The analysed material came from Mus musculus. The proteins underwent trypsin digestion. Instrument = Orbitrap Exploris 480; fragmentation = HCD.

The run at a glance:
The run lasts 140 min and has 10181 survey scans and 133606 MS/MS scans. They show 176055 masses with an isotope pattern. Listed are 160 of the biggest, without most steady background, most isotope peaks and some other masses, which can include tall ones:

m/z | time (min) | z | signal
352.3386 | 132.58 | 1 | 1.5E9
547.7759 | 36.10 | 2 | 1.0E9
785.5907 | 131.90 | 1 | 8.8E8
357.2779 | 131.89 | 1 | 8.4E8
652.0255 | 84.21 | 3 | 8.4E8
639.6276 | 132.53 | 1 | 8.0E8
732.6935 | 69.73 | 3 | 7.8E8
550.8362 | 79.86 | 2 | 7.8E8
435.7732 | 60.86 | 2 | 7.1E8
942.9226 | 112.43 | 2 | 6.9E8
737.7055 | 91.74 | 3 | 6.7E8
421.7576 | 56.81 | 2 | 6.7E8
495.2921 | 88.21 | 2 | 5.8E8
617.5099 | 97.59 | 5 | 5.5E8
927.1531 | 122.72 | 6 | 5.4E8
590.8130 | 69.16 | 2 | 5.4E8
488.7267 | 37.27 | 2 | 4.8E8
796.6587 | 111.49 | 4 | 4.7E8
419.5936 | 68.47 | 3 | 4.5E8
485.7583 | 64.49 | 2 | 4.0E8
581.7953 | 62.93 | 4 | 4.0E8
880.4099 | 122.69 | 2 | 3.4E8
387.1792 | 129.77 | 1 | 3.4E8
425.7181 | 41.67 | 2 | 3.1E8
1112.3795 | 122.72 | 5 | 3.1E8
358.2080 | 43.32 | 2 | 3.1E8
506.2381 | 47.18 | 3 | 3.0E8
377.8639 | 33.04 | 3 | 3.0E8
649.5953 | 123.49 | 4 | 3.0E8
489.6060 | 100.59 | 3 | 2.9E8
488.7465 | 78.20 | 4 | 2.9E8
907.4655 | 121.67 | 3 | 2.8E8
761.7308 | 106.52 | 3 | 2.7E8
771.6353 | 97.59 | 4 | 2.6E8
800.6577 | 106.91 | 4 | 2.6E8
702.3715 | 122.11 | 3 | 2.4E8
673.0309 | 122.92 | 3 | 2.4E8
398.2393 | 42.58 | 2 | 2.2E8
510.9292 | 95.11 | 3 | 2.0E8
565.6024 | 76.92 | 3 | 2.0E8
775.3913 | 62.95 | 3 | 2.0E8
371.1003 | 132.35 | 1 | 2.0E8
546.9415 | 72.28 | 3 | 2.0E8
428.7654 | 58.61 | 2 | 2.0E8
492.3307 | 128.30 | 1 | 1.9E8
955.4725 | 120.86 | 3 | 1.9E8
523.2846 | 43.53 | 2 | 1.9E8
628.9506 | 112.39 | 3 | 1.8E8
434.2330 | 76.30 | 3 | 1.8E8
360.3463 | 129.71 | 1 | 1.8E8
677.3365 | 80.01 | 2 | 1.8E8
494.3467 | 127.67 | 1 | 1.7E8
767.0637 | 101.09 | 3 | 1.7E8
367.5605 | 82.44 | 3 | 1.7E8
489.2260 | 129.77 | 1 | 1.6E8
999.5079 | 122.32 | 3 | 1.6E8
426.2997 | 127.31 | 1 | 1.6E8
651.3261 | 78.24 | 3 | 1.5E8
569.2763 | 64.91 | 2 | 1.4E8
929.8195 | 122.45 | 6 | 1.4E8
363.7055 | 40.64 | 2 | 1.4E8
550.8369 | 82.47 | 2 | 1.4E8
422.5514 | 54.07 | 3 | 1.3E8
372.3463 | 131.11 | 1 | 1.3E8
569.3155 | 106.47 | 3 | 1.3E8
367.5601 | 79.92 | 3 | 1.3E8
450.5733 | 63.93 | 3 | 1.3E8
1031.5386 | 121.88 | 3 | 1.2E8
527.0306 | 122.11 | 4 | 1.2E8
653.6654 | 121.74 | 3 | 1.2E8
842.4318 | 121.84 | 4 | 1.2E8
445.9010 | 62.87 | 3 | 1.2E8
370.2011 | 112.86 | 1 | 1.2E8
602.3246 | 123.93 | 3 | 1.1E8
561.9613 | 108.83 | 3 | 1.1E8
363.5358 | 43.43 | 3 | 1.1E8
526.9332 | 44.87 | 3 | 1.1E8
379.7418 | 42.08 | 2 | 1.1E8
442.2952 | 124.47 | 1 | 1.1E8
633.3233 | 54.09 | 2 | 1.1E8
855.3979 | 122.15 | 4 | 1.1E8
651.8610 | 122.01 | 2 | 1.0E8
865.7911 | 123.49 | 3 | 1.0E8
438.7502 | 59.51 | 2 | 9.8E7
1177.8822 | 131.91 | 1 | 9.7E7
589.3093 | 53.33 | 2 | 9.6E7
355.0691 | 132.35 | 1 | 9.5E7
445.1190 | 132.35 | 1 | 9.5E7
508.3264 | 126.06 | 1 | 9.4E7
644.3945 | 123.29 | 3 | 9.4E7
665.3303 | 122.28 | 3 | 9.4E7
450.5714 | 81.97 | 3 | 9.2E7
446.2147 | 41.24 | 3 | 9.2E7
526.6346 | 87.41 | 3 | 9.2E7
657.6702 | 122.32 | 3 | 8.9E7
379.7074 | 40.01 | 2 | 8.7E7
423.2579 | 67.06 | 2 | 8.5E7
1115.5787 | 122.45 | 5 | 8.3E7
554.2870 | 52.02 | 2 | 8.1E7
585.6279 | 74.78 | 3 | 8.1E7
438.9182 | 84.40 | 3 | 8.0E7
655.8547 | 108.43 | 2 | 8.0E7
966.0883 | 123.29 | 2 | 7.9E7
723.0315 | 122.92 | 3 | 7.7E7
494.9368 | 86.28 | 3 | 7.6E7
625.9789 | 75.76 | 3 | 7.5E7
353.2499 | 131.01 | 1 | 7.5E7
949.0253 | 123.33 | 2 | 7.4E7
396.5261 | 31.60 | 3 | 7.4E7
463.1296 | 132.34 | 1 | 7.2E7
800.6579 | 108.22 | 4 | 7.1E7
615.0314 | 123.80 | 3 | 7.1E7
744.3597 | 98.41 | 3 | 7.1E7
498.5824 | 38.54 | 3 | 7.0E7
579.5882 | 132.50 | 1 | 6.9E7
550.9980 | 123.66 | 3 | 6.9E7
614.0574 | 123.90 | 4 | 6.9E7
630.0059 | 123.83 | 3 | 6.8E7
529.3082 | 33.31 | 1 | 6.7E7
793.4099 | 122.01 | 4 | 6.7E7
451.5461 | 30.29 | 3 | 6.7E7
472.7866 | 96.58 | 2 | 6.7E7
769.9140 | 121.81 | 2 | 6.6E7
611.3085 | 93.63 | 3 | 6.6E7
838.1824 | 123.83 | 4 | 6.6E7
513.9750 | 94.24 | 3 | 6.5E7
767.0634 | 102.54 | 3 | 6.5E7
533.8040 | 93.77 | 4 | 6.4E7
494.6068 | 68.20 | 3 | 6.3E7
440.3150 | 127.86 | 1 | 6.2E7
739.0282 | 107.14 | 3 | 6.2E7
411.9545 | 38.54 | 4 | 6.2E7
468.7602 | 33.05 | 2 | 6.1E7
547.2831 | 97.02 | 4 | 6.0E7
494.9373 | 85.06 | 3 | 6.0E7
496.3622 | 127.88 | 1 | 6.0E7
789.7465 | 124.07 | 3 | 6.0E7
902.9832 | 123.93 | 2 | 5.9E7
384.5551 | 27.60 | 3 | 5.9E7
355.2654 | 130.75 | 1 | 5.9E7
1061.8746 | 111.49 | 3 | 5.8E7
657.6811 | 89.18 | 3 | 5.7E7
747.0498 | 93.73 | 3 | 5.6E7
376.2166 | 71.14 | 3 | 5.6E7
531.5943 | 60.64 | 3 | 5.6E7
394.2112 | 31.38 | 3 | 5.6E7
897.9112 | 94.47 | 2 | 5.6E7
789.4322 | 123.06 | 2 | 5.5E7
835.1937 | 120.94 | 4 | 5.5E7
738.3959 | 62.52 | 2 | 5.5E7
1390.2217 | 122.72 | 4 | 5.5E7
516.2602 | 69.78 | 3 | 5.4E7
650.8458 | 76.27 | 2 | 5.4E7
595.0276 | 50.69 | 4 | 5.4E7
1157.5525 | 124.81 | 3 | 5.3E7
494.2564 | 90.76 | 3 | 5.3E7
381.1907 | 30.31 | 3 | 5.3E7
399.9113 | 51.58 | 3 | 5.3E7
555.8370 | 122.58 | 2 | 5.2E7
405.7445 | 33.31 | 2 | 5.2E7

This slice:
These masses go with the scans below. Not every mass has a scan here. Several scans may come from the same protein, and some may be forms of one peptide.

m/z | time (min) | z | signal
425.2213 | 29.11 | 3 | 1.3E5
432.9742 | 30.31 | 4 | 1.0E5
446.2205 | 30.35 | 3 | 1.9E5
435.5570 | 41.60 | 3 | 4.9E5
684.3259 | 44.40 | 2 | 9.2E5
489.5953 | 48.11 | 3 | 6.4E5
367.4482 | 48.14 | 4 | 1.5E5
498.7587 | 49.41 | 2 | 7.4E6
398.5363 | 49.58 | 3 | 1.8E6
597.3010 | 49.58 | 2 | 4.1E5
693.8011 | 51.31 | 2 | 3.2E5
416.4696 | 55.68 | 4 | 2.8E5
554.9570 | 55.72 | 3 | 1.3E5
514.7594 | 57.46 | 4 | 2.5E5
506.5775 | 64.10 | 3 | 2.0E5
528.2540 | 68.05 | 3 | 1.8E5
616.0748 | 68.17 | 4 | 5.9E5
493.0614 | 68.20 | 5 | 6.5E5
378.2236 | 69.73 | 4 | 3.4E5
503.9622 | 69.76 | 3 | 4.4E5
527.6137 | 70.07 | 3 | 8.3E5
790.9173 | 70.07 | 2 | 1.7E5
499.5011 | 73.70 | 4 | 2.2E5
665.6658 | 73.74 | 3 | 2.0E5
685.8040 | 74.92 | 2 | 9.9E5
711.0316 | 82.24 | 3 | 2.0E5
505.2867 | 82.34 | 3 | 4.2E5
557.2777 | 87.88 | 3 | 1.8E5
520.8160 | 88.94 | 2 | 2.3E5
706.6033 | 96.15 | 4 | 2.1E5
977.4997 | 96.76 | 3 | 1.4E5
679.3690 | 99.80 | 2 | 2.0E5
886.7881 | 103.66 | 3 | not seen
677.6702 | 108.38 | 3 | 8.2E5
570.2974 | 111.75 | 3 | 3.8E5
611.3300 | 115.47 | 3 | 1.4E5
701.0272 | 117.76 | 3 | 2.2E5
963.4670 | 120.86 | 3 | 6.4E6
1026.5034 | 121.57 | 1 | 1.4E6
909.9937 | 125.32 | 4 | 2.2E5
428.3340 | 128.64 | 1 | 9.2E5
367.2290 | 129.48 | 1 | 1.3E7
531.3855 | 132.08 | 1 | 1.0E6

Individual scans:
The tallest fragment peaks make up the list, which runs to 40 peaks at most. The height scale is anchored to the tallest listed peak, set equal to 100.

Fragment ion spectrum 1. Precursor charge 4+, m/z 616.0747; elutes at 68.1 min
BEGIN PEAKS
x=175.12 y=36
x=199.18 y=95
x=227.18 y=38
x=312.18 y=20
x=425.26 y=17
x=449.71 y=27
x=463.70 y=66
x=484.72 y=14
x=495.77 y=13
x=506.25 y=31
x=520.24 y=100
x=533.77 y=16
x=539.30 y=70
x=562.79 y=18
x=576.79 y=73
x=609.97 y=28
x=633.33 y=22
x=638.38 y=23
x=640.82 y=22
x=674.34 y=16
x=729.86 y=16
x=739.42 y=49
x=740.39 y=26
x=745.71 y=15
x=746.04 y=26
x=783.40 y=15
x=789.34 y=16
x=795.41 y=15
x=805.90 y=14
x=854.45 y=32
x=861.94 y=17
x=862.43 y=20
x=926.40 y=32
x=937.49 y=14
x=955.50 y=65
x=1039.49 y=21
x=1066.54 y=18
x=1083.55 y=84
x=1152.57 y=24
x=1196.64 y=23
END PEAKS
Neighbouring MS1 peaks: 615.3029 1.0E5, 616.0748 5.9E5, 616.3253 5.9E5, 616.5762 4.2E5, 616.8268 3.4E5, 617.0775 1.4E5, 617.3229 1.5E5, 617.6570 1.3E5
Marked peaks:
175.12  y1
312.18  y2
425.26  y3
539.30  y4
638.38  y5
739.42  y6
854.45  y7
955.50  y8
1083.55  y9
1196.64  y10
745.71  y19^3
783.40  y20^3
227.18  b2
1152.57  b10
576.79  b10^2
633.33  b11^2
861.94  b15^2
937.49  y8-H2O
1066.54  y9-NH3
533.77  y9-NH3^2
795.41  b14-H2O^2
199.18  a2
746.04  y19^3 13C
862.43  b15^2 13C
Match: ILATEDRSEHLIQTDTVNLHR (99%)
Source protein: Ras-related protein Rab-9A (Rab9a, Q9R0M6)

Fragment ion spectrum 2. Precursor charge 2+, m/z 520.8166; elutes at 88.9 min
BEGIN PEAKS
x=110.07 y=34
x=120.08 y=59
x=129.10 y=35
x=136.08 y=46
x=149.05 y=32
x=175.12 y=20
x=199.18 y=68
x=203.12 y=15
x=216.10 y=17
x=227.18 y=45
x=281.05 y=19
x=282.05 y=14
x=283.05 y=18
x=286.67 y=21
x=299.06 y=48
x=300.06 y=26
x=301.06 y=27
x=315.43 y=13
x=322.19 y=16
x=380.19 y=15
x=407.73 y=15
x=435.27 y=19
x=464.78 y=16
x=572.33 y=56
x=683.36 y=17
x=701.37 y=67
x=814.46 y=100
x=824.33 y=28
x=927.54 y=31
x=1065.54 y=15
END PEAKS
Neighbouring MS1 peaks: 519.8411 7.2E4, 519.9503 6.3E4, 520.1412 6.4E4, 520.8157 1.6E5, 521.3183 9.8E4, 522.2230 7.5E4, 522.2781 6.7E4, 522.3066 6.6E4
Marked peaks:
175.12  y1
322.19  y2
435.27  y3
572.33  y4
286.67  y4^2
701.37  y5
814.46  y6
407.73  y6^2
927.54  y7
227.18  b2
683.36  y5-H2O
199.18  a2
380.19  int. LEH
110.07  immonium H
120.08  immonium F
Match: ILLEHIFR (99%)
Source protein: Raftlin (Rftn1, Q6A0D4)

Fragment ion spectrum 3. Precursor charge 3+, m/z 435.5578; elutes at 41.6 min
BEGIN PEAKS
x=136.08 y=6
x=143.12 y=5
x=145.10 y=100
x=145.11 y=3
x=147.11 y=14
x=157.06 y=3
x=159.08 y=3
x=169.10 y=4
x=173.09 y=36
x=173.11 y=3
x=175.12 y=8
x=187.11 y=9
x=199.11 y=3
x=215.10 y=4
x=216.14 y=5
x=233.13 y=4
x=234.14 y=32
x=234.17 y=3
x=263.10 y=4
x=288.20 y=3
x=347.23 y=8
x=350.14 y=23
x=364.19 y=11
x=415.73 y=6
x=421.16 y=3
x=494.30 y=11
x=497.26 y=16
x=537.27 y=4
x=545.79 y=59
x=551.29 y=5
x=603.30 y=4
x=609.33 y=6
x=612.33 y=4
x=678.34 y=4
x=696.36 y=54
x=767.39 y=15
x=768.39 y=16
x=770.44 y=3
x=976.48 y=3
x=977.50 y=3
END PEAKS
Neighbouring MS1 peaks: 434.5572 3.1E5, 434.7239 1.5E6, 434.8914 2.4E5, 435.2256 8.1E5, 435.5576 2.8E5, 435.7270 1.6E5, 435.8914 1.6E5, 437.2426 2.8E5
Marked peaks:
175.12  y1
288.20  y2
415.73  y6^2
497.26  y7^2
545.79  y8^2
364.19  y8^3
603.30  y9^2
215.10  b2
976.48  y7-NH3
537.27  y8-NH3^2
187.11  a2
136.08  immonium Y
Match: VDPYEREQLR (99%)
Source protein: Calpain-1 catalytic subunit (Capn1, O35350)
Looks chimeric with: TASDFISK, charge 2, m/z 434.72; its peaks: y1 147.11, b2 173.09, y2 234.14, y3 347.23, y4 494.30, y5 609.33, y6 696.36, y7 767.39

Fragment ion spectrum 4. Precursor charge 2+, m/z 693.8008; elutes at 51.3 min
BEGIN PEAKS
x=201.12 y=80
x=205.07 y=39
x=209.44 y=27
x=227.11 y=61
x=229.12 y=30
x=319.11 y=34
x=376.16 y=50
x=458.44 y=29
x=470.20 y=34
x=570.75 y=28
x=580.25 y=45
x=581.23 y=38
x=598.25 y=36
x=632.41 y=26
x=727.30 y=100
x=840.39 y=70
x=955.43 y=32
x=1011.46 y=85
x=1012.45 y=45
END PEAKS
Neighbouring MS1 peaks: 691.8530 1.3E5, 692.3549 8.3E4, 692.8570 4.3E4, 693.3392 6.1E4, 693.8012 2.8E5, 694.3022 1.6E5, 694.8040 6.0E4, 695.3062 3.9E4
Marked peaks:
227.11  y2
470.20  y4
598.25  y5
727.30  y6
840.39  y7
1011.46  y9
229.12  b2
376.16  b3
580.25  y5-H2O
581.23  y5-NH3
570.75  y10-H2O^2
201.12  a2
205.07  int. M(ox)G
319.11  int. M(ox)GN
Match: DLM(ox)GNIEQNEHA (99%)
Source protein: Macrophage mannose receptor 1 (Mrc1, Q61830)

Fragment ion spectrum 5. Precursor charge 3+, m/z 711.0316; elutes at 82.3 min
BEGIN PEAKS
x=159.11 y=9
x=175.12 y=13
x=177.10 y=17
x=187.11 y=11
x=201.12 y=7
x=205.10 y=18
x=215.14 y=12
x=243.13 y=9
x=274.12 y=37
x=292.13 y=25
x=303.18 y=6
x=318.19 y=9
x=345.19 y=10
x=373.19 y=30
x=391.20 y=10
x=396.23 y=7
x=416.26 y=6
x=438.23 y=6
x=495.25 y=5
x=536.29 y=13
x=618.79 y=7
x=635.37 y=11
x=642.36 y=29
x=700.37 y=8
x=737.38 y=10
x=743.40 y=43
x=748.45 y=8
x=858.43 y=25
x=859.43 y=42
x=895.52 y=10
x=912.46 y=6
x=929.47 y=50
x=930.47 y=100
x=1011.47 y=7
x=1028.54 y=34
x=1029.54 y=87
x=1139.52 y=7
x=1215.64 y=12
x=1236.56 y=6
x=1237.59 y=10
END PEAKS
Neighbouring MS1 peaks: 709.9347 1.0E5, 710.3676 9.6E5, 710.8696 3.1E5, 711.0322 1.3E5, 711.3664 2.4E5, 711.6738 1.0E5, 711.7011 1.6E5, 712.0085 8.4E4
Marked peaks:
1011.47  y9
1139.52  y11
1236.56  y12
618.79  y12^2
536.29  b4
635.37  b5
318.19  b5^2
748.45  b6
895.52  b7
858.43  y16-NH3^2
Match: RLEHVIFPGAGDEAISEYK (90%)
Source protein: Dedicator of cytokinesis protein 1 (Dock1, Q8BUR4)
Looks chimeric with: GFSVVADTPELQR, charge 2, m/z 709.87; its peaks: y1 175.12, b2 205.10, b3 292.13, y2 303.18, b4 391.20, y3 416.26, y5 642.36, y6 743.40, y8 929.47, y9 1028.54

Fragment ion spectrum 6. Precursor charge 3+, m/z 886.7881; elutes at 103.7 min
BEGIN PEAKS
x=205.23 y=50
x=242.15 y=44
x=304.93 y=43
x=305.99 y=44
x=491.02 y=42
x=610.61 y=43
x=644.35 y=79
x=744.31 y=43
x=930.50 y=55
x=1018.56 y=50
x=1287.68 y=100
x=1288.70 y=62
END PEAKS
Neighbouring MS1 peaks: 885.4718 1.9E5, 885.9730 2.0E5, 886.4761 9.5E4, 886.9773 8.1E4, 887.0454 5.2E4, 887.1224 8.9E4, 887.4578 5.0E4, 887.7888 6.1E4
Marked peaks:
1018.56  y9
1287.68  y12
644.35  y12^2
242.15  b2
Match: IQESLIDLEGSADPTATLTAAEERK (60%)
Source protein: Syndetin (Vps50, Q8CI71), if the peptide is right

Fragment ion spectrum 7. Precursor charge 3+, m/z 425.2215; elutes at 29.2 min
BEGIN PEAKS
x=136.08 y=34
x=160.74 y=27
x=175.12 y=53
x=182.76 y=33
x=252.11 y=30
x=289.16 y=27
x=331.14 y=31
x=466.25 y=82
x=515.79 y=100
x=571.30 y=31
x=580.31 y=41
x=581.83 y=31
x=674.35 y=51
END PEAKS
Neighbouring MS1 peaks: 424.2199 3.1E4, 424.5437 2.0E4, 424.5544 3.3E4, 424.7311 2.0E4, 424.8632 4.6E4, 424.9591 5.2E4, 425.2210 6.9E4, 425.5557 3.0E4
Marked peaks:
175.12  y1
674.35  y6
466.25  y8^2
515.79  y9^2
580.31  y10^2
571.30  y10-H2O^2
Match: GGEVTRPSEVSR (85%)
Source protein: Sorting nexin-15 (Snx15, Q91WE1)

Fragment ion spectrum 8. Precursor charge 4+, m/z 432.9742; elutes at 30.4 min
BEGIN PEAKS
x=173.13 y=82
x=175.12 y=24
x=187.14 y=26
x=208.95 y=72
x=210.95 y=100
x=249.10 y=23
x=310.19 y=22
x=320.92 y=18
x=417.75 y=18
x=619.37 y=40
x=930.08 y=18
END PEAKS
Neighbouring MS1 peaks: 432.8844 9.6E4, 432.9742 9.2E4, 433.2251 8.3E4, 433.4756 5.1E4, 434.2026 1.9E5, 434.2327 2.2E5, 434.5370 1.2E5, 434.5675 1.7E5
Marked peaks:
175.12  y1
619.37  y5
310.19  y5^2
417.75  y7^2
173.13  a2
Match: SLQQGDEHSKPPHLR (60%)
Source protein: Pre-mRNA cleavage complex 2 protein Pcf11 (Pcf11, G3X9Z4), if the peptide is right

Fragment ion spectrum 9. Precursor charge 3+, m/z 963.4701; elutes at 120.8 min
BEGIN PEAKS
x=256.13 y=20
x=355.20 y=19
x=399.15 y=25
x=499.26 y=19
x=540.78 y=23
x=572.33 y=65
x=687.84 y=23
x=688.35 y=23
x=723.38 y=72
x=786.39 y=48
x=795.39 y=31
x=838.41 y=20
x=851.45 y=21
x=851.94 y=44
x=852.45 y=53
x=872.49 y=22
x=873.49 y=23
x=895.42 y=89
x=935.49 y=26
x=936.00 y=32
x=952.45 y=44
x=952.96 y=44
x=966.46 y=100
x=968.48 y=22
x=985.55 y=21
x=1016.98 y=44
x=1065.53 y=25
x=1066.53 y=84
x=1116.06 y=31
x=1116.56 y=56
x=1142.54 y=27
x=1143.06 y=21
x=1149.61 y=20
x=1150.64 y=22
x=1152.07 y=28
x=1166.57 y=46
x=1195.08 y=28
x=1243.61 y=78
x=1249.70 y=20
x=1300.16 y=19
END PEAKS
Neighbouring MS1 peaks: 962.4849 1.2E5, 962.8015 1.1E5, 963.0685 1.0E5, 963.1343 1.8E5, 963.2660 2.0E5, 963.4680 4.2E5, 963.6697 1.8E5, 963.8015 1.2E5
Marked peaks:
572.33  b5
499.26  b9^2
687.84  b12^2
795.39  b14^2
851.94  b15^2
540.78  b10-H2O^2
786.39  b14-H2O^2
688.35  b12^2 13C
852.45  b15^2 13C
Match: HALHIPQEATFENTLYFNSNLSPGTS (60%)
Source protein: Macrophage mannose receptor 1 (Mrc1, Q61830), if the peptide is right

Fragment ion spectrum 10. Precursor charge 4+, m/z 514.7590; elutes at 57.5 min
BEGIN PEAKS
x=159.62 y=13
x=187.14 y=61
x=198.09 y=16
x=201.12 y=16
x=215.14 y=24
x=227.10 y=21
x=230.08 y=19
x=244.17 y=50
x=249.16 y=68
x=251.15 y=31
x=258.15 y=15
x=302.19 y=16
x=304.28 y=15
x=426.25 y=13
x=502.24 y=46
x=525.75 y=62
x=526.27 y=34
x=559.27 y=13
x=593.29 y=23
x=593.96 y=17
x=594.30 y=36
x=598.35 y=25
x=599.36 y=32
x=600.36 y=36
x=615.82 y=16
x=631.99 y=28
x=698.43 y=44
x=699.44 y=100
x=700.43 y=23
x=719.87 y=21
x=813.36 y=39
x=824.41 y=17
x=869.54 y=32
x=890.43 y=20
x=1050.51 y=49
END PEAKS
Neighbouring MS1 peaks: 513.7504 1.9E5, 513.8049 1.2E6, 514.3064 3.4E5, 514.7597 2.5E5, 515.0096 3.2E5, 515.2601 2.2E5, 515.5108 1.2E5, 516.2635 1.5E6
Marked peaks:
824.41  y6
1050.51  y8
525.75  y8^2
890.43  y14^2
593.96  y14^3
258.15  y2-NH3
249.16  a2
Match: YLDNIHLHPEEEKYQK (90%)
Source protein: UBX domain-containing protein 6 (Ubxn6, Q99PL6)

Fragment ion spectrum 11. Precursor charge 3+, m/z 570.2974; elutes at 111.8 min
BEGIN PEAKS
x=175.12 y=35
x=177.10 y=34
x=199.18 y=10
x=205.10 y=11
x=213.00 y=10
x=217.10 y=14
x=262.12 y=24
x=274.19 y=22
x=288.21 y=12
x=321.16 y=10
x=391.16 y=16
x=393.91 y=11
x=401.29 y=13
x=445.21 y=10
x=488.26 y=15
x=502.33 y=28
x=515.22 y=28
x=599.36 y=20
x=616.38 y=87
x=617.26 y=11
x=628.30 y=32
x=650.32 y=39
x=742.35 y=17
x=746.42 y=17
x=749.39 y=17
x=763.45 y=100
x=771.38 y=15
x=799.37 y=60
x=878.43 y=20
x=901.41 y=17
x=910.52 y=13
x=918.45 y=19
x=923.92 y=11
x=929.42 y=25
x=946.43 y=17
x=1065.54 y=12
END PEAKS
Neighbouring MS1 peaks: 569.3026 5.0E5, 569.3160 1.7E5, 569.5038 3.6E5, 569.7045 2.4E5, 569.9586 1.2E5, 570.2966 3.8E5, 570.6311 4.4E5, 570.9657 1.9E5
Marked peaks:
175.12  y1
288.21  y2
401.29  y3
502.33  y4
616.38  y5
763.45  y6
910.52  y7
515.22  b4
628.30  b5
742.35  b6
799.37  b7
946.43  b8
599.36  y5-NH3
746.42  y6-NH3
929.42  b8-NH3
771.38  a7
918.45  a8
177.10  int. GF-CO
205.10  int. GF
262.12  int. FN
Match: NRDELNGFFNTLIR (99%)
Source protein: Thromboxane-A synthase (Tbxas1, P36423)

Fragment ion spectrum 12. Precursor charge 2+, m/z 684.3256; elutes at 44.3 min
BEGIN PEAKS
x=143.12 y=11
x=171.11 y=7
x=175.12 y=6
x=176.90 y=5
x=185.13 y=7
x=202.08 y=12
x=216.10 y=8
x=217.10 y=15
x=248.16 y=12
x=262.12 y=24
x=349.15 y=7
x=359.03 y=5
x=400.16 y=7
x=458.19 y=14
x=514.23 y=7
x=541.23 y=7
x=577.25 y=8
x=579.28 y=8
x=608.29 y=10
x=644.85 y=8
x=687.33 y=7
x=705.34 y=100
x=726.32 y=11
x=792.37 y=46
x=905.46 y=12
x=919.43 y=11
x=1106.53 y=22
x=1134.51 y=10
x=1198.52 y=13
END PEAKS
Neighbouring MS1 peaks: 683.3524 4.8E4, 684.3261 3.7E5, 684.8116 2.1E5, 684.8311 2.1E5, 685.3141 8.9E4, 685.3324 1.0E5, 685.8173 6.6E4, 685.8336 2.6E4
Marked peaks:
248.16  y2
608.29  y6
705.34  y7
792.37  y8
905.46  y9
1106.53  y11
262.12  b2
349.15  b3
687.33  y7-H2O
202.08  int. NS
458.19  int. PGTSD
Match: FNSNLSPGTSDTK (99%)
Source protein: Macrophage mannose receptor 1 (Mrc1, Q61830)

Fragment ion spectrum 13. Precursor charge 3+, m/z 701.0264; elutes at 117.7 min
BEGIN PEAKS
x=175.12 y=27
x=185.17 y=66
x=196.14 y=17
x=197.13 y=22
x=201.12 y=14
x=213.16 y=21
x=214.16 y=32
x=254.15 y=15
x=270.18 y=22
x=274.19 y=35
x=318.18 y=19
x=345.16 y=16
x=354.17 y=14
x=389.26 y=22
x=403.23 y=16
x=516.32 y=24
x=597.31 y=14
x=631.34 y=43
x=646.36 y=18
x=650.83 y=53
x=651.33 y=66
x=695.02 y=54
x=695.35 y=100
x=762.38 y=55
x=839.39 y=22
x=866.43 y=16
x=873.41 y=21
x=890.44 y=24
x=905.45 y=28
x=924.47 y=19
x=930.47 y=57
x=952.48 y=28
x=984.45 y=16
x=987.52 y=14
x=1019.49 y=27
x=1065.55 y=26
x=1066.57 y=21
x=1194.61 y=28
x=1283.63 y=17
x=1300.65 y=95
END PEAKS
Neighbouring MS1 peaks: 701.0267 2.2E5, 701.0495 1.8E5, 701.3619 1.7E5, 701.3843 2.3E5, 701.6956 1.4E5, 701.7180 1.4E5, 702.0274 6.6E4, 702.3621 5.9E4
Marked peaks:
175.12  y1
274.19  y2
403.23  y3
516.32  y4
631.34  y5
762.38  y6
890.44  y7
1019.49  y8
930.47  y15^2
873.41  y7-NH3
354.17  b3-NH3
839.39  b7-NH3
952.48  b8-NH3
1065.55  b9-NH3
1194.61  b10-NH3
597.31  b10-H2O^2
905.45  b15-H2O^2
214.16  a2
695.02  parent-H2O^3
695.35  parent-NH3^3
Match: QLEEARELLEQMDLEVR (99%)
Source protein: Vesicle transport through interaction with t-SNAREs homolog 1A (Vti1a, O89116)

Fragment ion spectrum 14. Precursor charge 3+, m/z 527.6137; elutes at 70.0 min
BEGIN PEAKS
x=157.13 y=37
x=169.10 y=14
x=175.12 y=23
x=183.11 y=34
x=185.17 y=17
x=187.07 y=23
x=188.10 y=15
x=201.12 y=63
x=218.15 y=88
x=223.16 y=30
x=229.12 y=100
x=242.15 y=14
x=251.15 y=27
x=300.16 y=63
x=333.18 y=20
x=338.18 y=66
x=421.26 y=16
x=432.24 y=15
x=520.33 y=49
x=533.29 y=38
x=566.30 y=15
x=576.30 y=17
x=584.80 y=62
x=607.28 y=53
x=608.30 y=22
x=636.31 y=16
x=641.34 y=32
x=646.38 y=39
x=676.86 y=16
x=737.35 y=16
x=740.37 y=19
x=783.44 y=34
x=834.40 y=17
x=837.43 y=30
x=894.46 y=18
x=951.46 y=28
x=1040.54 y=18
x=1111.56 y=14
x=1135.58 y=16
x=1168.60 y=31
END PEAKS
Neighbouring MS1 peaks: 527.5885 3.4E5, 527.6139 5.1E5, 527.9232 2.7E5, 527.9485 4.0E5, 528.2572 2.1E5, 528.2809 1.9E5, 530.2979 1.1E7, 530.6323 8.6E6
Marked peaks:
218.15  y2
333.18  y3
432.24  y4
533.29  y5
646.38  y6
783.44  y7
1040.54  y9
1111.56  y10
1168.60  y11
584.80  y11^2
641.34  y12^2
676.86  y13^2
229.12  b2
300.16  b3
894.46  y8-NH3
566.30  b11-H2O^2
201.12  a2
187.07  int. DA
223.16  int. HL-CO
242.15  int. ALG
251.15  int. HL
Match: LDALGAEQHLTVDAK (99%)
Source protein: ADP-sugar pyrophosphatase (Nudt5, Q9JKX6)

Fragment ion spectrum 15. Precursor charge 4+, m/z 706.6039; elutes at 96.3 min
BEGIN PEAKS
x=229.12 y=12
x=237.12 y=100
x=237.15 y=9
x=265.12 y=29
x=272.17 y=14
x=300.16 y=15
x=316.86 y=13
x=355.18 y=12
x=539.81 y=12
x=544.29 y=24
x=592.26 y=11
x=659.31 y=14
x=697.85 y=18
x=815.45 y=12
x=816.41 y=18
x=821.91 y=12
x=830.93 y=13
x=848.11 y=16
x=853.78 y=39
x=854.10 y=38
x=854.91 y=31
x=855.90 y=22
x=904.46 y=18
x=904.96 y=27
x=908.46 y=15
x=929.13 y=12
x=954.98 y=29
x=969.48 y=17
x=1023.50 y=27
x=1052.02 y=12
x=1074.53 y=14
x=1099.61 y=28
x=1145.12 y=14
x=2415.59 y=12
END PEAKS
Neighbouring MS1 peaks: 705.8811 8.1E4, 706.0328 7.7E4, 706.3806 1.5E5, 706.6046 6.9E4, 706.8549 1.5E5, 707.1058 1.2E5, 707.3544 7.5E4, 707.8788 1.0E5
Marked peaks:
272.17  y2
544.29  y5
659.31  y6
854.91  y16^2
904.46  y17^2
954.98  y18^2
1023.50  y19^2
853.78  y24^3
265.12  b2
1074.53  b20-NH3^2
237.12  a2
229.12  int. LD
300.16  int. LDA
904.96  y17^2 13C
Match: TYLDALTHTVPLRPAGAEEEDQSGPR (90%)
Source protein: Ankyrin repeat and SAM domain-containing protein 1A (Anks1a, P59672)

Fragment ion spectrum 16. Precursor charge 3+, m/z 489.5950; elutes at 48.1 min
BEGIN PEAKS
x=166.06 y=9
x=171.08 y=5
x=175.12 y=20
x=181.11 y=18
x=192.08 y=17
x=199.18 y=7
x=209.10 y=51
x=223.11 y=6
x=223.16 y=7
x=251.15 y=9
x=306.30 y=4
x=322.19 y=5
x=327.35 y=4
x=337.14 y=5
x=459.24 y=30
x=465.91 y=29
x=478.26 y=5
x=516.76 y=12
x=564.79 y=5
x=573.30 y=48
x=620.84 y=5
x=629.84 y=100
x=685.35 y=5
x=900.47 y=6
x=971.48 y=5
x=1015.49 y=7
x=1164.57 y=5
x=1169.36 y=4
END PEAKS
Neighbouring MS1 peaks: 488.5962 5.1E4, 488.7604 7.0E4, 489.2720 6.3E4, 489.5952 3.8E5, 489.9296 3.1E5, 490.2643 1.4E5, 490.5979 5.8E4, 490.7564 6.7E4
Marked peaks:
175.12  y1
459.24  y7^2
516.76  y8^2
573.30  y9^2
629.84  y10^2
465.91  y11^3
209.10  b2
322.19  b3
1015.49  y8-NH3
564.79  y9-NH3^2
620.84  y10-H2O^2
181.11  a2
223.16  int. HL-CO
251.15  int. HL
Match: AHLLDNTERLER (90%)
Source protein: Vesicle transport through interaction with t-SNAREs homolog 1A (Vti1a, O89116)

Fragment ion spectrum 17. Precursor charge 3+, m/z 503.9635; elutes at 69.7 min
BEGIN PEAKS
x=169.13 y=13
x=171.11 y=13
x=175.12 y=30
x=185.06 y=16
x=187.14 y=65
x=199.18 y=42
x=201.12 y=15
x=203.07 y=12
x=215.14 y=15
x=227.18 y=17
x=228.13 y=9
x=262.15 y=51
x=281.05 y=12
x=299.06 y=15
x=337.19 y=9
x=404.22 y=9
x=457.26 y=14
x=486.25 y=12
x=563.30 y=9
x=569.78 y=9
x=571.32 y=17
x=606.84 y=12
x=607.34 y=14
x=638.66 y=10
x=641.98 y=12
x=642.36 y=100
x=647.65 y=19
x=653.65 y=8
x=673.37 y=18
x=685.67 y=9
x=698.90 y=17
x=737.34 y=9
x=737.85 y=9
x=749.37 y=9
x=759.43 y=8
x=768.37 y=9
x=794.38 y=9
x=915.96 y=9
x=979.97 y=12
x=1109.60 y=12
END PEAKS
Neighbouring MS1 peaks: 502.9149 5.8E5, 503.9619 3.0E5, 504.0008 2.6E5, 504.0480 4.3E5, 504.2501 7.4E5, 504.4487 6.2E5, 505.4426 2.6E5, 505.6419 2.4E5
Marked peaks:
175.12  y1
457.26  y7^2
571.32  y9^2
606.84  y10^2
642.36  y11^2
698.90  y12^2
227.18  b2
199.18  a2
Match: LLAAIDEIDRPKR (99%)
Source protein: Syndetin (Vps50, Q8CI71)

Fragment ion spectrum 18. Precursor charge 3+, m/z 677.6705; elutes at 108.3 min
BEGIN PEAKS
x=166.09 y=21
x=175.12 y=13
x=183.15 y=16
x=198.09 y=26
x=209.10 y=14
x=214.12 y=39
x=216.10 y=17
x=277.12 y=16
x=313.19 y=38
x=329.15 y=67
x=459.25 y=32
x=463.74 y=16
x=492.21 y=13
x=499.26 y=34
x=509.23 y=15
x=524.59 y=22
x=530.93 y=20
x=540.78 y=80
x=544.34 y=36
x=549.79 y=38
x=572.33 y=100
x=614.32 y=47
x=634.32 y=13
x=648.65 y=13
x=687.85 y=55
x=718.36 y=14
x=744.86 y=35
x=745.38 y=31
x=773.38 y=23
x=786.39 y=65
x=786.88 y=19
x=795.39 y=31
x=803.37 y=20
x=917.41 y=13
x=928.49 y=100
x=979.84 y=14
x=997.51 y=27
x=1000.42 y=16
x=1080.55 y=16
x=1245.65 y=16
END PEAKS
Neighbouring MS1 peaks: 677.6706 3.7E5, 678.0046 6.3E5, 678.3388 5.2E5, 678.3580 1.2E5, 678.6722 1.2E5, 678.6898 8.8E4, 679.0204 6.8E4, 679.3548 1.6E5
Marked peaks:
166.09  y1
329.15  y2
209.10  b2
459.25  b4
572.33  b5
463.74  b8^2
997.51  b9
499.26  b9^2
549.79  b10^2
1245.65  b11
687.85  b12^2
744.86  b13^2
795.39  b14^2
1080.55  b10-H2O
540.78  b10-H2O^2
614.32  b11-H2O^2
786.39  b14-H2O^2
786.88  b14-NH3^2
544.34  a5
198.09  int. NT-H2O
216.10  int. NT
277.12  int. FE
492.21  int. TFEN
Match: HALHIPQEATFENTLYF (99%)
Source protein: Macrophage mannose receptor 1 (Mrc1, Q61830)

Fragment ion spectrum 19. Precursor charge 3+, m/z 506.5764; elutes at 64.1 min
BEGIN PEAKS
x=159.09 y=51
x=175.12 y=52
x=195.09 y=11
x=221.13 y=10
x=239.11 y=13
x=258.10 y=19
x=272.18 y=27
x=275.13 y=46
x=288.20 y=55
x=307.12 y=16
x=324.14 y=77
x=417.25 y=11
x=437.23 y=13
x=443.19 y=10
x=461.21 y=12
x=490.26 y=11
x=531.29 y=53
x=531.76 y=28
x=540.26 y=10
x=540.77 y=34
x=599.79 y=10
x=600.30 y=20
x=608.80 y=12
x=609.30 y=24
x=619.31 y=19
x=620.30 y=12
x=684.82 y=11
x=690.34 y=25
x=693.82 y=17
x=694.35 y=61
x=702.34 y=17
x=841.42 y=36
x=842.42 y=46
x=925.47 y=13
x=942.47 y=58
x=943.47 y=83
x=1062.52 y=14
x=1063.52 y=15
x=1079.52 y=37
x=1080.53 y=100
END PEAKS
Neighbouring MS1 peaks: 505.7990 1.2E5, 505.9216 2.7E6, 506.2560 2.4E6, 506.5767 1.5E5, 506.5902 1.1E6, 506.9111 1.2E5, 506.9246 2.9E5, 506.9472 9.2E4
Marked peaks:
175.12  y1
288.20  y2
490.26  y4
619.31  y5
690.34  y6
159.09  immonium W
Match: HKWNDFAEDSLR (75%)
Source protein: Dynamin-like GTPase OPA1, mitochondrial (Opa1, P58281), if the peptide is right

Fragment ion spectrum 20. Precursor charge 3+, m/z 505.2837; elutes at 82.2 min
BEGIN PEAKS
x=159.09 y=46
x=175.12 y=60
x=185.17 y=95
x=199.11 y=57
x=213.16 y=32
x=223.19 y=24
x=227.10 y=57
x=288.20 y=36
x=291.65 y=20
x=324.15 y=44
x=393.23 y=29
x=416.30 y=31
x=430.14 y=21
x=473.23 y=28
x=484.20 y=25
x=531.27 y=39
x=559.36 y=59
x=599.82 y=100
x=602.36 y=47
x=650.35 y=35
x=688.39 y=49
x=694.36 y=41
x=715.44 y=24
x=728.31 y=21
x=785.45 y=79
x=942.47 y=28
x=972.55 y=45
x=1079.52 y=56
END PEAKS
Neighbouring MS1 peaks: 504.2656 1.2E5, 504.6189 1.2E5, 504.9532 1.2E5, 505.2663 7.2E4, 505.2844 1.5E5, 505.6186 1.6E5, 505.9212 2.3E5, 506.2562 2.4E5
Marked peaks: -
Match: unidentified

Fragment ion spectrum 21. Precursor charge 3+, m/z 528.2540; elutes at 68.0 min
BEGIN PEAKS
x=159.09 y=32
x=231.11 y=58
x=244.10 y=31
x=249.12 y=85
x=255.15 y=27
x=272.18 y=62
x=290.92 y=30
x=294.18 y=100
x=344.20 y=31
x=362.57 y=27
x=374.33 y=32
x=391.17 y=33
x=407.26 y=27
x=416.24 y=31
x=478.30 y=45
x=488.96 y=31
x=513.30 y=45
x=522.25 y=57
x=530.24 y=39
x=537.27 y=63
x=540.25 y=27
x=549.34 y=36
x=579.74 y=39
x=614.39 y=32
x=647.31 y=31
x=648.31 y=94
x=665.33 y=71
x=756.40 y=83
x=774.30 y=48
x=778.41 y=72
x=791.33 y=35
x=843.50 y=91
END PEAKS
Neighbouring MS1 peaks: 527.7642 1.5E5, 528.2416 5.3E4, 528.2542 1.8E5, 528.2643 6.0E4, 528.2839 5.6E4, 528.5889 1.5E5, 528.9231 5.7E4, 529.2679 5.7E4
Marked peaks:
294.18  y2
407.26  y3
478.30  y4
549.34  y5
244.10  b2
391.17  b3
791.33  b6
530.24  b4-NH3
774.30  b6-NH3
579.74  b10-H2O^2
522.25  parent-H2O^3
Match: QDFREDQDAAIFK (99%)
Source protein: Interferon regulatory factor 9 (Irf9, Q61179)

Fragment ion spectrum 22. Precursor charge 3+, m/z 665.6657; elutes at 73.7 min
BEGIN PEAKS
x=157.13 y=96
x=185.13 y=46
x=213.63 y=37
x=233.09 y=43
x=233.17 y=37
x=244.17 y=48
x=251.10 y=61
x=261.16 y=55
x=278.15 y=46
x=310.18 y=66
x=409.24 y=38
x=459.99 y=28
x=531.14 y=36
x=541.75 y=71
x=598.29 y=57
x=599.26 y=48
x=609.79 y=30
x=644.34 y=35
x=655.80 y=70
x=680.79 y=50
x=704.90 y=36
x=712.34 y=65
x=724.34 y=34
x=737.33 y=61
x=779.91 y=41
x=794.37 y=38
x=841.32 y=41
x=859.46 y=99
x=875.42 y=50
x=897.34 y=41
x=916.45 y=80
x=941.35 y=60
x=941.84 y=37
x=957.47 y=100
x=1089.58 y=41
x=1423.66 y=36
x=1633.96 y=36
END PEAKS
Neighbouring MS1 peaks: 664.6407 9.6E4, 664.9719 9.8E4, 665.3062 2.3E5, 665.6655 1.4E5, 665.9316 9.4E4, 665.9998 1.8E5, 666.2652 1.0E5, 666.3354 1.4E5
Marked peaks:
310.18  y2
409.24  y3
779.91  y13^2
916.45  y16^2
680.79  b12^2
737.33  b13^2
251.10  a2
Match: YDGTTLRDGEHDLIVYK (90%)
Source protein: Dedicator of cytokinesis protein 1 (Dock1, Q8BUR4)

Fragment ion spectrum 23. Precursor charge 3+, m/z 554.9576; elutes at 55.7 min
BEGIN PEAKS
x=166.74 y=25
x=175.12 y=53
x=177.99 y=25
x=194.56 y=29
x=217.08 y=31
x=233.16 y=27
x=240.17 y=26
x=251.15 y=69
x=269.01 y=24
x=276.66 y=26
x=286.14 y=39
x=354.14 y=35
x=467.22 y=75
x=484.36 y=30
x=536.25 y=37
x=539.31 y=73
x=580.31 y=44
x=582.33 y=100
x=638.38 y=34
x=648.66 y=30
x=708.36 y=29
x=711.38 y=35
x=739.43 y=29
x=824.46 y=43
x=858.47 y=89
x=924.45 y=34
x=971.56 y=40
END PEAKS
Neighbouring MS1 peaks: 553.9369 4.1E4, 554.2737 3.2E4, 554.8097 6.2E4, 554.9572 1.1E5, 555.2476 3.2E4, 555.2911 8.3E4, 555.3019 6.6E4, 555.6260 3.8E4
Relative to scan 1, this peptide measures about 798.42 Da lighter. The peaks in common include that scan's y1, y4, y5 and y6. Moved by the same mass: scan 1's b10 to 354.14 (b3 here).
Marked peaks:
175.12  y1
539.31  y4
638.38  y5
739.43  y6
217.08  b2
354.14  b3
467.22  b4
580.31  b5
708.36  b6
924.45  b8
Match: SEHLIQTDTVNLHR (99%)
Source protein: Ras-related protein Rab-9A (Rab9a, Q9R0M6)

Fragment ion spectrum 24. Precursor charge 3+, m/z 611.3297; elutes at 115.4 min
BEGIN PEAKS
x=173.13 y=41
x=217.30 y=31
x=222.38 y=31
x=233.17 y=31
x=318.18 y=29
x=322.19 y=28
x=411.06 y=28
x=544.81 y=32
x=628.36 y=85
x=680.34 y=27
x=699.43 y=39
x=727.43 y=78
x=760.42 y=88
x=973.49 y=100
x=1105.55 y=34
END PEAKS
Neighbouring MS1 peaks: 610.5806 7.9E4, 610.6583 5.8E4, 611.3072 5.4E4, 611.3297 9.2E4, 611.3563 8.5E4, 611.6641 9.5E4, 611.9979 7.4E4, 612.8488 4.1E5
Marked peaks:
318.18  y3
760.42  y7
1105.55  y10
628.36  b6
727.43  b7
973.49  b9
699.43  a7
Match: RPFGVAVMDVTDIINGK (90%)
Source protein: Dedicator of cytokinesis protein 1 (Dock1, Q8BUR4)

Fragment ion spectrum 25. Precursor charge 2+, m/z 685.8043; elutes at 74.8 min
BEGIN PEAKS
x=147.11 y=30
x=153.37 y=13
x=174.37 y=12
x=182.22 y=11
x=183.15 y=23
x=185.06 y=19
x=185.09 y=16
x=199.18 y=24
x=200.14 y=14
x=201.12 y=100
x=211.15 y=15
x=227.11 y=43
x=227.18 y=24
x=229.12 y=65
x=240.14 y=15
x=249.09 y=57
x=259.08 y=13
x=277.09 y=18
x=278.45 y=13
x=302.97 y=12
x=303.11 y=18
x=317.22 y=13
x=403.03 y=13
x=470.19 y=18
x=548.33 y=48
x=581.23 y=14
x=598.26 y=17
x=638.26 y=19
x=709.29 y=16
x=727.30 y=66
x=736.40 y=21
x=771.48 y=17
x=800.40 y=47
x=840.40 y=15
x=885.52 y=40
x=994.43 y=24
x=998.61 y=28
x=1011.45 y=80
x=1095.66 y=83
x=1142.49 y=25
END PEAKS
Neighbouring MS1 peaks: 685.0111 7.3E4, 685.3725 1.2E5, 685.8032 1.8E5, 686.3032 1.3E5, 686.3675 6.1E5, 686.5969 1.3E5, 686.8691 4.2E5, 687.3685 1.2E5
Against scan 4, the neutral mass is about 15.99 Da lighter. The peaks in common include scan 4's b2, y2, y4, y5, y6, y7 and y9.
Marked peaks:
227.11  y2
470.19  y4
598.26  y5
727.30  y6
840.40  y7
1011.45  y9
1142.49  y10
229.12  b2
581.23  y5-NH3
709.29  y6-H2O
994.43  y9-NH3
201.12  a2
303.11  int. MGN
Match: DLMGNIEQNEHA (99%)
Source protein: Macrophage mannose receptor 1 (Mrc1, Q61830)

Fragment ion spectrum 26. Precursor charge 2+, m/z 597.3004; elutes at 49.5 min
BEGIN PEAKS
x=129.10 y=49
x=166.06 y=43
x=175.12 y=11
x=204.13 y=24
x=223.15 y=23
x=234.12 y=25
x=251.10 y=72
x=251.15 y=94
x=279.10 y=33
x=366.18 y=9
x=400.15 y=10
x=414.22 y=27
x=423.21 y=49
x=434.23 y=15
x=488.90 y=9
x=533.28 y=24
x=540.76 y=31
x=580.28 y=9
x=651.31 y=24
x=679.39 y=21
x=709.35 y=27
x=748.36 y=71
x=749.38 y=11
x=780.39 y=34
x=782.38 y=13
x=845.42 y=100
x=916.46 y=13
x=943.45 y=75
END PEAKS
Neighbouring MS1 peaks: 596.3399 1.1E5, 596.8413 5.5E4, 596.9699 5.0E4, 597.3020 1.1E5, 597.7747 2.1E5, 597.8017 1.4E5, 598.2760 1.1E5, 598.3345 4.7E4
Marked peaks:
204.13  y2
434.23  y4
709.35  y6
780.39  y7
943.45  y8
540.76  y9^2
251.15  b2
414.22  b3
129.10  y1-H2O
223.15  a2
Match: LHYAFQTEGK (99%)
Source protein: Ribosomal protein S6 kinase alpha-1 (Rps6ka1, P18653) (or a close relative)

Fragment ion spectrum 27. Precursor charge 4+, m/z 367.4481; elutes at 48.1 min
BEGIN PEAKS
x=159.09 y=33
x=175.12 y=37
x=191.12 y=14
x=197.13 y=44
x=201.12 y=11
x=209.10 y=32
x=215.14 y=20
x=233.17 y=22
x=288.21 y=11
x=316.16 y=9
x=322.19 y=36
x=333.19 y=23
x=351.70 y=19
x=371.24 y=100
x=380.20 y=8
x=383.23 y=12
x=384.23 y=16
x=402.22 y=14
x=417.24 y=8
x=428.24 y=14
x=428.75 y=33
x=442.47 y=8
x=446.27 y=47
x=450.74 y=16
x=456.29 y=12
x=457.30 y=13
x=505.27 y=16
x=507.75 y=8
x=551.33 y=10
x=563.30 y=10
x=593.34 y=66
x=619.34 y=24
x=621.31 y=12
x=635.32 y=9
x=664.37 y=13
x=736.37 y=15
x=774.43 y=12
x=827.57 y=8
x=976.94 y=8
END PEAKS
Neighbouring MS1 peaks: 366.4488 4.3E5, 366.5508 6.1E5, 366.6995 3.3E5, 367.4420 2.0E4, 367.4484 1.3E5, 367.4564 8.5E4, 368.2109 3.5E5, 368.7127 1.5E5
The same neutral mass as scan 16, in a different charge state and at about the same time. Recurring here: that scan's b2, b3 and y1.
Marked peaks:
175.12  y1
417.24  y3
351.70  y5^2
402.22  y6^2
209.10  b2
322.19  b3
450.74  y7-NH3^2
507.75  y8-H2O^2
Match: AHLLDNTERLER (99%)
Source protein: Vesicle transport through interaction with t-SNAREs homolog 1A (Vti1a, O89116)

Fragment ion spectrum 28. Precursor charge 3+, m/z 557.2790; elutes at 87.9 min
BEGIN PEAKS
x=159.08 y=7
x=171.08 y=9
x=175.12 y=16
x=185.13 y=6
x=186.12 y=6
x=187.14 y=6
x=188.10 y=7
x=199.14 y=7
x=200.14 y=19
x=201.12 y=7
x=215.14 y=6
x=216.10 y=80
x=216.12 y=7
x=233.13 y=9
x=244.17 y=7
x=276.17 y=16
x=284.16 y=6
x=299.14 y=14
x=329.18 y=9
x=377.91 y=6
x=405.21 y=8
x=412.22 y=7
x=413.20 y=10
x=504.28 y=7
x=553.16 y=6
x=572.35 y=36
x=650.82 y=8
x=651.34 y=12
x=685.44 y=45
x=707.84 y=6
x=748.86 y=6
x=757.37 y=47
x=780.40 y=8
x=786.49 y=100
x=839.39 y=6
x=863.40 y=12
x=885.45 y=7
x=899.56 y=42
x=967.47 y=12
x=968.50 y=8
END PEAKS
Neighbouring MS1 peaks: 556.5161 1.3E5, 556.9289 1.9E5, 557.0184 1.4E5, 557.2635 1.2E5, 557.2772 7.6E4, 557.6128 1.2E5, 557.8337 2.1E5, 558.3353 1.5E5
Marked peaks:
175.12  y1
276.17  y2
405.21  y3
504.28  y4
780.40  y6
707.84  y11^2
757.37  y12^2
748.86  y12-NH3^2
Match: GVVDRFSEEFVETR (99%)
Source protein: Sorting nexin-30 (Snx30, Q8CE50)
Looks chimeric with: TNITLANVIR, charge 2, m/z 557.83; its peaks: b2 216.10, b3 329.18, y5 572.35, y6 685.44, y7 786.49, y8 899.56

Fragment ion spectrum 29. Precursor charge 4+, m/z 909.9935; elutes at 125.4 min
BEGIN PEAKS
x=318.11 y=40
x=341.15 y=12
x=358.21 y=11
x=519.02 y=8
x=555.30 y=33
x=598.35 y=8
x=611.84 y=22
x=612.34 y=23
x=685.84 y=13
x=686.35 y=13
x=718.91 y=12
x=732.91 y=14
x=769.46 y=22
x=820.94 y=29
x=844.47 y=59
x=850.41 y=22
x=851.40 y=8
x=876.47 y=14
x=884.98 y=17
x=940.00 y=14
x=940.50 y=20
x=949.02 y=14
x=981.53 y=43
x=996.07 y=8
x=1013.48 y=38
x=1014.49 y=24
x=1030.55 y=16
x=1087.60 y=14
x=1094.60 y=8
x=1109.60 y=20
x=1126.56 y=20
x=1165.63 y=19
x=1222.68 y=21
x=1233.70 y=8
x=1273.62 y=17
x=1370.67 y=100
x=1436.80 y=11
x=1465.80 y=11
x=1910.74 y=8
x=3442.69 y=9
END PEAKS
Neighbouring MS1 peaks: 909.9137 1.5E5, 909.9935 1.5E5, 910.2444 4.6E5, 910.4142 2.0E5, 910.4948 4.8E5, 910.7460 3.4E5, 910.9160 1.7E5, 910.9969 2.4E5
Marked peaks:
844.47  y7
1094.60  y9
1165.63  y10
1436.80  y13
718.91  y13^2
820.94  y15^2
884.98  y16^2
949.02  y17^2
1030.55  y18^2
769.46  b7
981.53  b9
1109.60  b10
555.30  b10^2
1222.68  b11
611.84  b11^2
732.91  b13^2
876.47  y16-NH3^2
940.00  y17-H2O^2
940.50  y17-NH3^2
341.15  int. PDQ
612.34  b11^2 13C
Match: LASLRDLPDQLLELYQQGFSLAALHPFVQPTR (90%)
Source protein: Raftlin (Rftn1, Q6A0D4)

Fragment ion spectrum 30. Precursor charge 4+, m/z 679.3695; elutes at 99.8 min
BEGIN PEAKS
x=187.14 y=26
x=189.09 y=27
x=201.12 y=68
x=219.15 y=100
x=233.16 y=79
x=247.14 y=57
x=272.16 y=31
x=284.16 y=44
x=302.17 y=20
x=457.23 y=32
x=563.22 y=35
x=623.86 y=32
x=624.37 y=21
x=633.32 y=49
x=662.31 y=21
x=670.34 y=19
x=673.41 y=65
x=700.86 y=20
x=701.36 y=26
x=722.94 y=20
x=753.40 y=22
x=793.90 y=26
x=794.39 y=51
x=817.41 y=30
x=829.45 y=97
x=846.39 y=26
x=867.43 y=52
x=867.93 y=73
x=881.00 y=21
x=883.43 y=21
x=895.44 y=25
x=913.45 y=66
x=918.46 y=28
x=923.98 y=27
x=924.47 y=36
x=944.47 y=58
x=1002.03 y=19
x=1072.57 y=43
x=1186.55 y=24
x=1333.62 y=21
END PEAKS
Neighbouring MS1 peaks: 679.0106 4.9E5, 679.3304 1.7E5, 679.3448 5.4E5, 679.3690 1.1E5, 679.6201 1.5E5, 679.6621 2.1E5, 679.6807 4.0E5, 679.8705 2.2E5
Marked peaks:
623.86  y11^2
673.41  y12^2
722.94  y13^2
881.00  y16^2
1002.03  y19-NH3^2
233.16  a2
Match: FIGYTLGSDTNTVVGLPRPIHESIK (60%)
Source protein: Striatin-interacting protein 1 (Strip1, Q8C079), if the peptide is right

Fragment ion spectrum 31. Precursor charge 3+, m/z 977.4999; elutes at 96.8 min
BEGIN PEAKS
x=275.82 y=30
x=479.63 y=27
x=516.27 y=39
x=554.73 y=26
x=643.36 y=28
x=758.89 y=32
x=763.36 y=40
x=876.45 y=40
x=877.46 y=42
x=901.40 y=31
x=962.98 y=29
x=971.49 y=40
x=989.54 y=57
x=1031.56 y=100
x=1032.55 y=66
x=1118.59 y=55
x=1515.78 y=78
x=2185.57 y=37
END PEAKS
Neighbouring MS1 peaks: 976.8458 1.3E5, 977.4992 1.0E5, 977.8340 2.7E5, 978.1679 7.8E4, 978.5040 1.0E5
Marked peaks:
1031.56  y10
516.27  y10^2
1118.59  y11
1515.78  y16
971.49  y21^2
763.36  b7
876.45  b8
989.54  b9
962.98  y21-NH3^2
Match: SFGDKDLILPNGGTPAGTASPASSSSLLNR (60%)
Source protein: Sorting nexin-30 (Snx30, Q8CE50), if the peptide is right

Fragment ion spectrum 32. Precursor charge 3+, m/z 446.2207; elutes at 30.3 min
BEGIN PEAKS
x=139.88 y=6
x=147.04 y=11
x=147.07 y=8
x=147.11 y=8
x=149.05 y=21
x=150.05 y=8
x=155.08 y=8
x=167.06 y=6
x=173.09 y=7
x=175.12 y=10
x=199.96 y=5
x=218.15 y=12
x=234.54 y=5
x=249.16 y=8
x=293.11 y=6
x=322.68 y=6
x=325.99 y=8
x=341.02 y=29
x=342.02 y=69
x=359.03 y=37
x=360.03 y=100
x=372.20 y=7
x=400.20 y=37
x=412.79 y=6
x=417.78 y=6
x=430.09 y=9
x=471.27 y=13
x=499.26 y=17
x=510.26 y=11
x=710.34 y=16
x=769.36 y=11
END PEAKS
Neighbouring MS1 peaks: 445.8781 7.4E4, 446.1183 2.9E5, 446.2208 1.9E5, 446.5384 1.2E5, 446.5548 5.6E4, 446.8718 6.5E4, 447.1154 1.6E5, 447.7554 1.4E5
Marked peaks:
147.11  y1
218.15  y2
510.26  y4
710.34  y6
400.20  b3
499.26  b4
372.20  a3
Match: RDQVQAEYEAK (99%)
Source protein: Sorting nexin-30 (Snx30, Q8CE50)

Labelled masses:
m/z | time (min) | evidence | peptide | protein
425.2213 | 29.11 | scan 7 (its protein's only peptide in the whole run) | GGEVTRPSEVSR | Snx15 (rests on one peptide)
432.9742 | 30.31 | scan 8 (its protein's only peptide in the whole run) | SLQQGDEHSKPPHLR (uncertain) | Pcf11, if the peptide is right (rests on one peptide)
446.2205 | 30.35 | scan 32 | RDQVQAEYEAK | Snx30
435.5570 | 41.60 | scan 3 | VDPYEREQLR | Capn1
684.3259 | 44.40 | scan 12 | FNSNLSPGTSDTK | Mrc1
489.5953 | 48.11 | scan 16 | AHLLDNTERLER | Vti1a
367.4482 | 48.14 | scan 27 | AHLLDNTERLER | Vti1a
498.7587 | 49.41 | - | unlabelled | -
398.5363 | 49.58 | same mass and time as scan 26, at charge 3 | LHYAFQTEGK | Rps6ka1 (or a close relative)
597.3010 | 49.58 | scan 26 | LHYAFQTEGK | Rps6ka1 (or a close relative)
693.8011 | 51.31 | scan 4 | DLM(ox)GNIEQNEHA | Mrc1
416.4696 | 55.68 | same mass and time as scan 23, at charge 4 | SEHLIQTDTVNLHR | Rab9a
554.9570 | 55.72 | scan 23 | SEHLIQTDTVNLHR | Rab9a
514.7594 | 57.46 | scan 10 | YLDNIHLHPEEEKYQK | Ubxn6
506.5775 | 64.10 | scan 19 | HKWNDFAEDSLR (uncertain) | Opa1, if the peptide is right
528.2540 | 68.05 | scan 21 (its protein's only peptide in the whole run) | QDFREDQDAAIFK | Irf9 (rests on one peptide)
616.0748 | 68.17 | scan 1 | ILATEDRSEHLIQTDTVNLHR | Rab9a
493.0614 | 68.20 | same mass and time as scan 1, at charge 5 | ILATEDRSEHLIQTDTVNLHR | Rab9a
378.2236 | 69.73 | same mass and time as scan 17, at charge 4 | LLAAIDEIDRPKR | Vps50
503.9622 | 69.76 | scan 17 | LLAAIDEIDRPKR | Vps50
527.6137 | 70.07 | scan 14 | LDALGAEQHLTVDAK | Nudt5
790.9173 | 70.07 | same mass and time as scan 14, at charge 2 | LDALGAEQHLTVDAK | Nudt5
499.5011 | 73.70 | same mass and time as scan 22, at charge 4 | YDGTTLRDGEHDLIVYK | Dock1
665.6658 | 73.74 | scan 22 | YDGTTLRDGEHDLIVYK | Dock1
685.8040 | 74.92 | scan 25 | DLMGNIEQNEHA | Mrc1
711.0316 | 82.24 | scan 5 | RLEHVIFPGAGDEAISEYK | Dock1
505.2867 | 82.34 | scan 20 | unlabelled | -
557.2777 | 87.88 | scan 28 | GVVDRFSEEFVETR | Snx30
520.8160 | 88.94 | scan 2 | ILLEHIFR | Rftn1
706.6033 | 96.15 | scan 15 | TYLDALTHTVPLRPAGAEEEDQSGPR | Anks1a
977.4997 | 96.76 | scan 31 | SFGDKDLILPNGGTPAGTASPASSSSLLNR (uncertain) | Snx30, if the peptide is right
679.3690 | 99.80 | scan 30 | FIGYTLGSDTNTVVGLPRPIHESIK (uncertain) | Strip1, if the peptide is right
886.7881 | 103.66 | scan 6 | IQESLIDLEGSADPTATLTAAEERK (uncertain) | Vps50, if the peptide is right
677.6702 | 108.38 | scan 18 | HALHIPQEATFENTLYF | Mrc1
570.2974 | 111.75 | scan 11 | NRDELNGFFNTLIR | Tbxas1
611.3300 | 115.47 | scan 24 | RPFGVAVMDVTDIINGK | Dock1
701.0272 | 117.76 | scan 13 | QLEEARELLEQMDLEVR | Vti1a
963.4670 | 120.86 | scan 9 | HALHIPQEATFENTLYFNSNLSPGTS (uncertain) | Mrc1, if the peptide is right
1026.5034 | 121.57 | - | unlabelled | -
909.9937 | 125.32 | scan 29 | LASLRDLPDQLLELYQQGFSLAALHPFVQPTR | Rftn1
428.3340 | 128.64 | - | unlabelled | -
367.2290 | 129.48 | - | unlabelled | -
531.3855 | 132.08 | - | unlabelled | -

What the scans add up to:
- Scans 1 and 23: 2 peptides of Ras-related protein Rab-9A (Rab9a, Q9R0M6). These scans cover residues 172-192 of its 201 residues.
- Scans 2 and 29: 2 peptides of Raftlin (Rftn1, Q6A0D4). These scans cover residues 59-90 and 95-102 of its 554 residues.
- Scans 4, 12, 18 and 25: 3 peptides of Macrophage mannose receptor 1 (Mrc1, Q61830). These scans cover residues 1414-1454 of its 1456 residues. Scan 9 may belong here too.
- Scans 5, 22 and 24: 3 peptides of Dedicator of cytokinesis protein 1 (Dock1, Q8BUR4). These scans cover residues 323-339, 461-479 and 539-555 of its 1865 residues.
- Scans 13, 16 and 27: 2 peptides of Vesicle transport through interaction with t-SNAREs homolog 1A (Vti1a, O89116). These scans cover residues 44-60 and 116-127 of its 217 residues.
- Scans 28 and 32: 2 peptides of Sorting nexin-30 (Snx30, Q8CE50). These scans cover residues 163-176 and 344-354 of its 437 residues. Scan 31 may belong here too.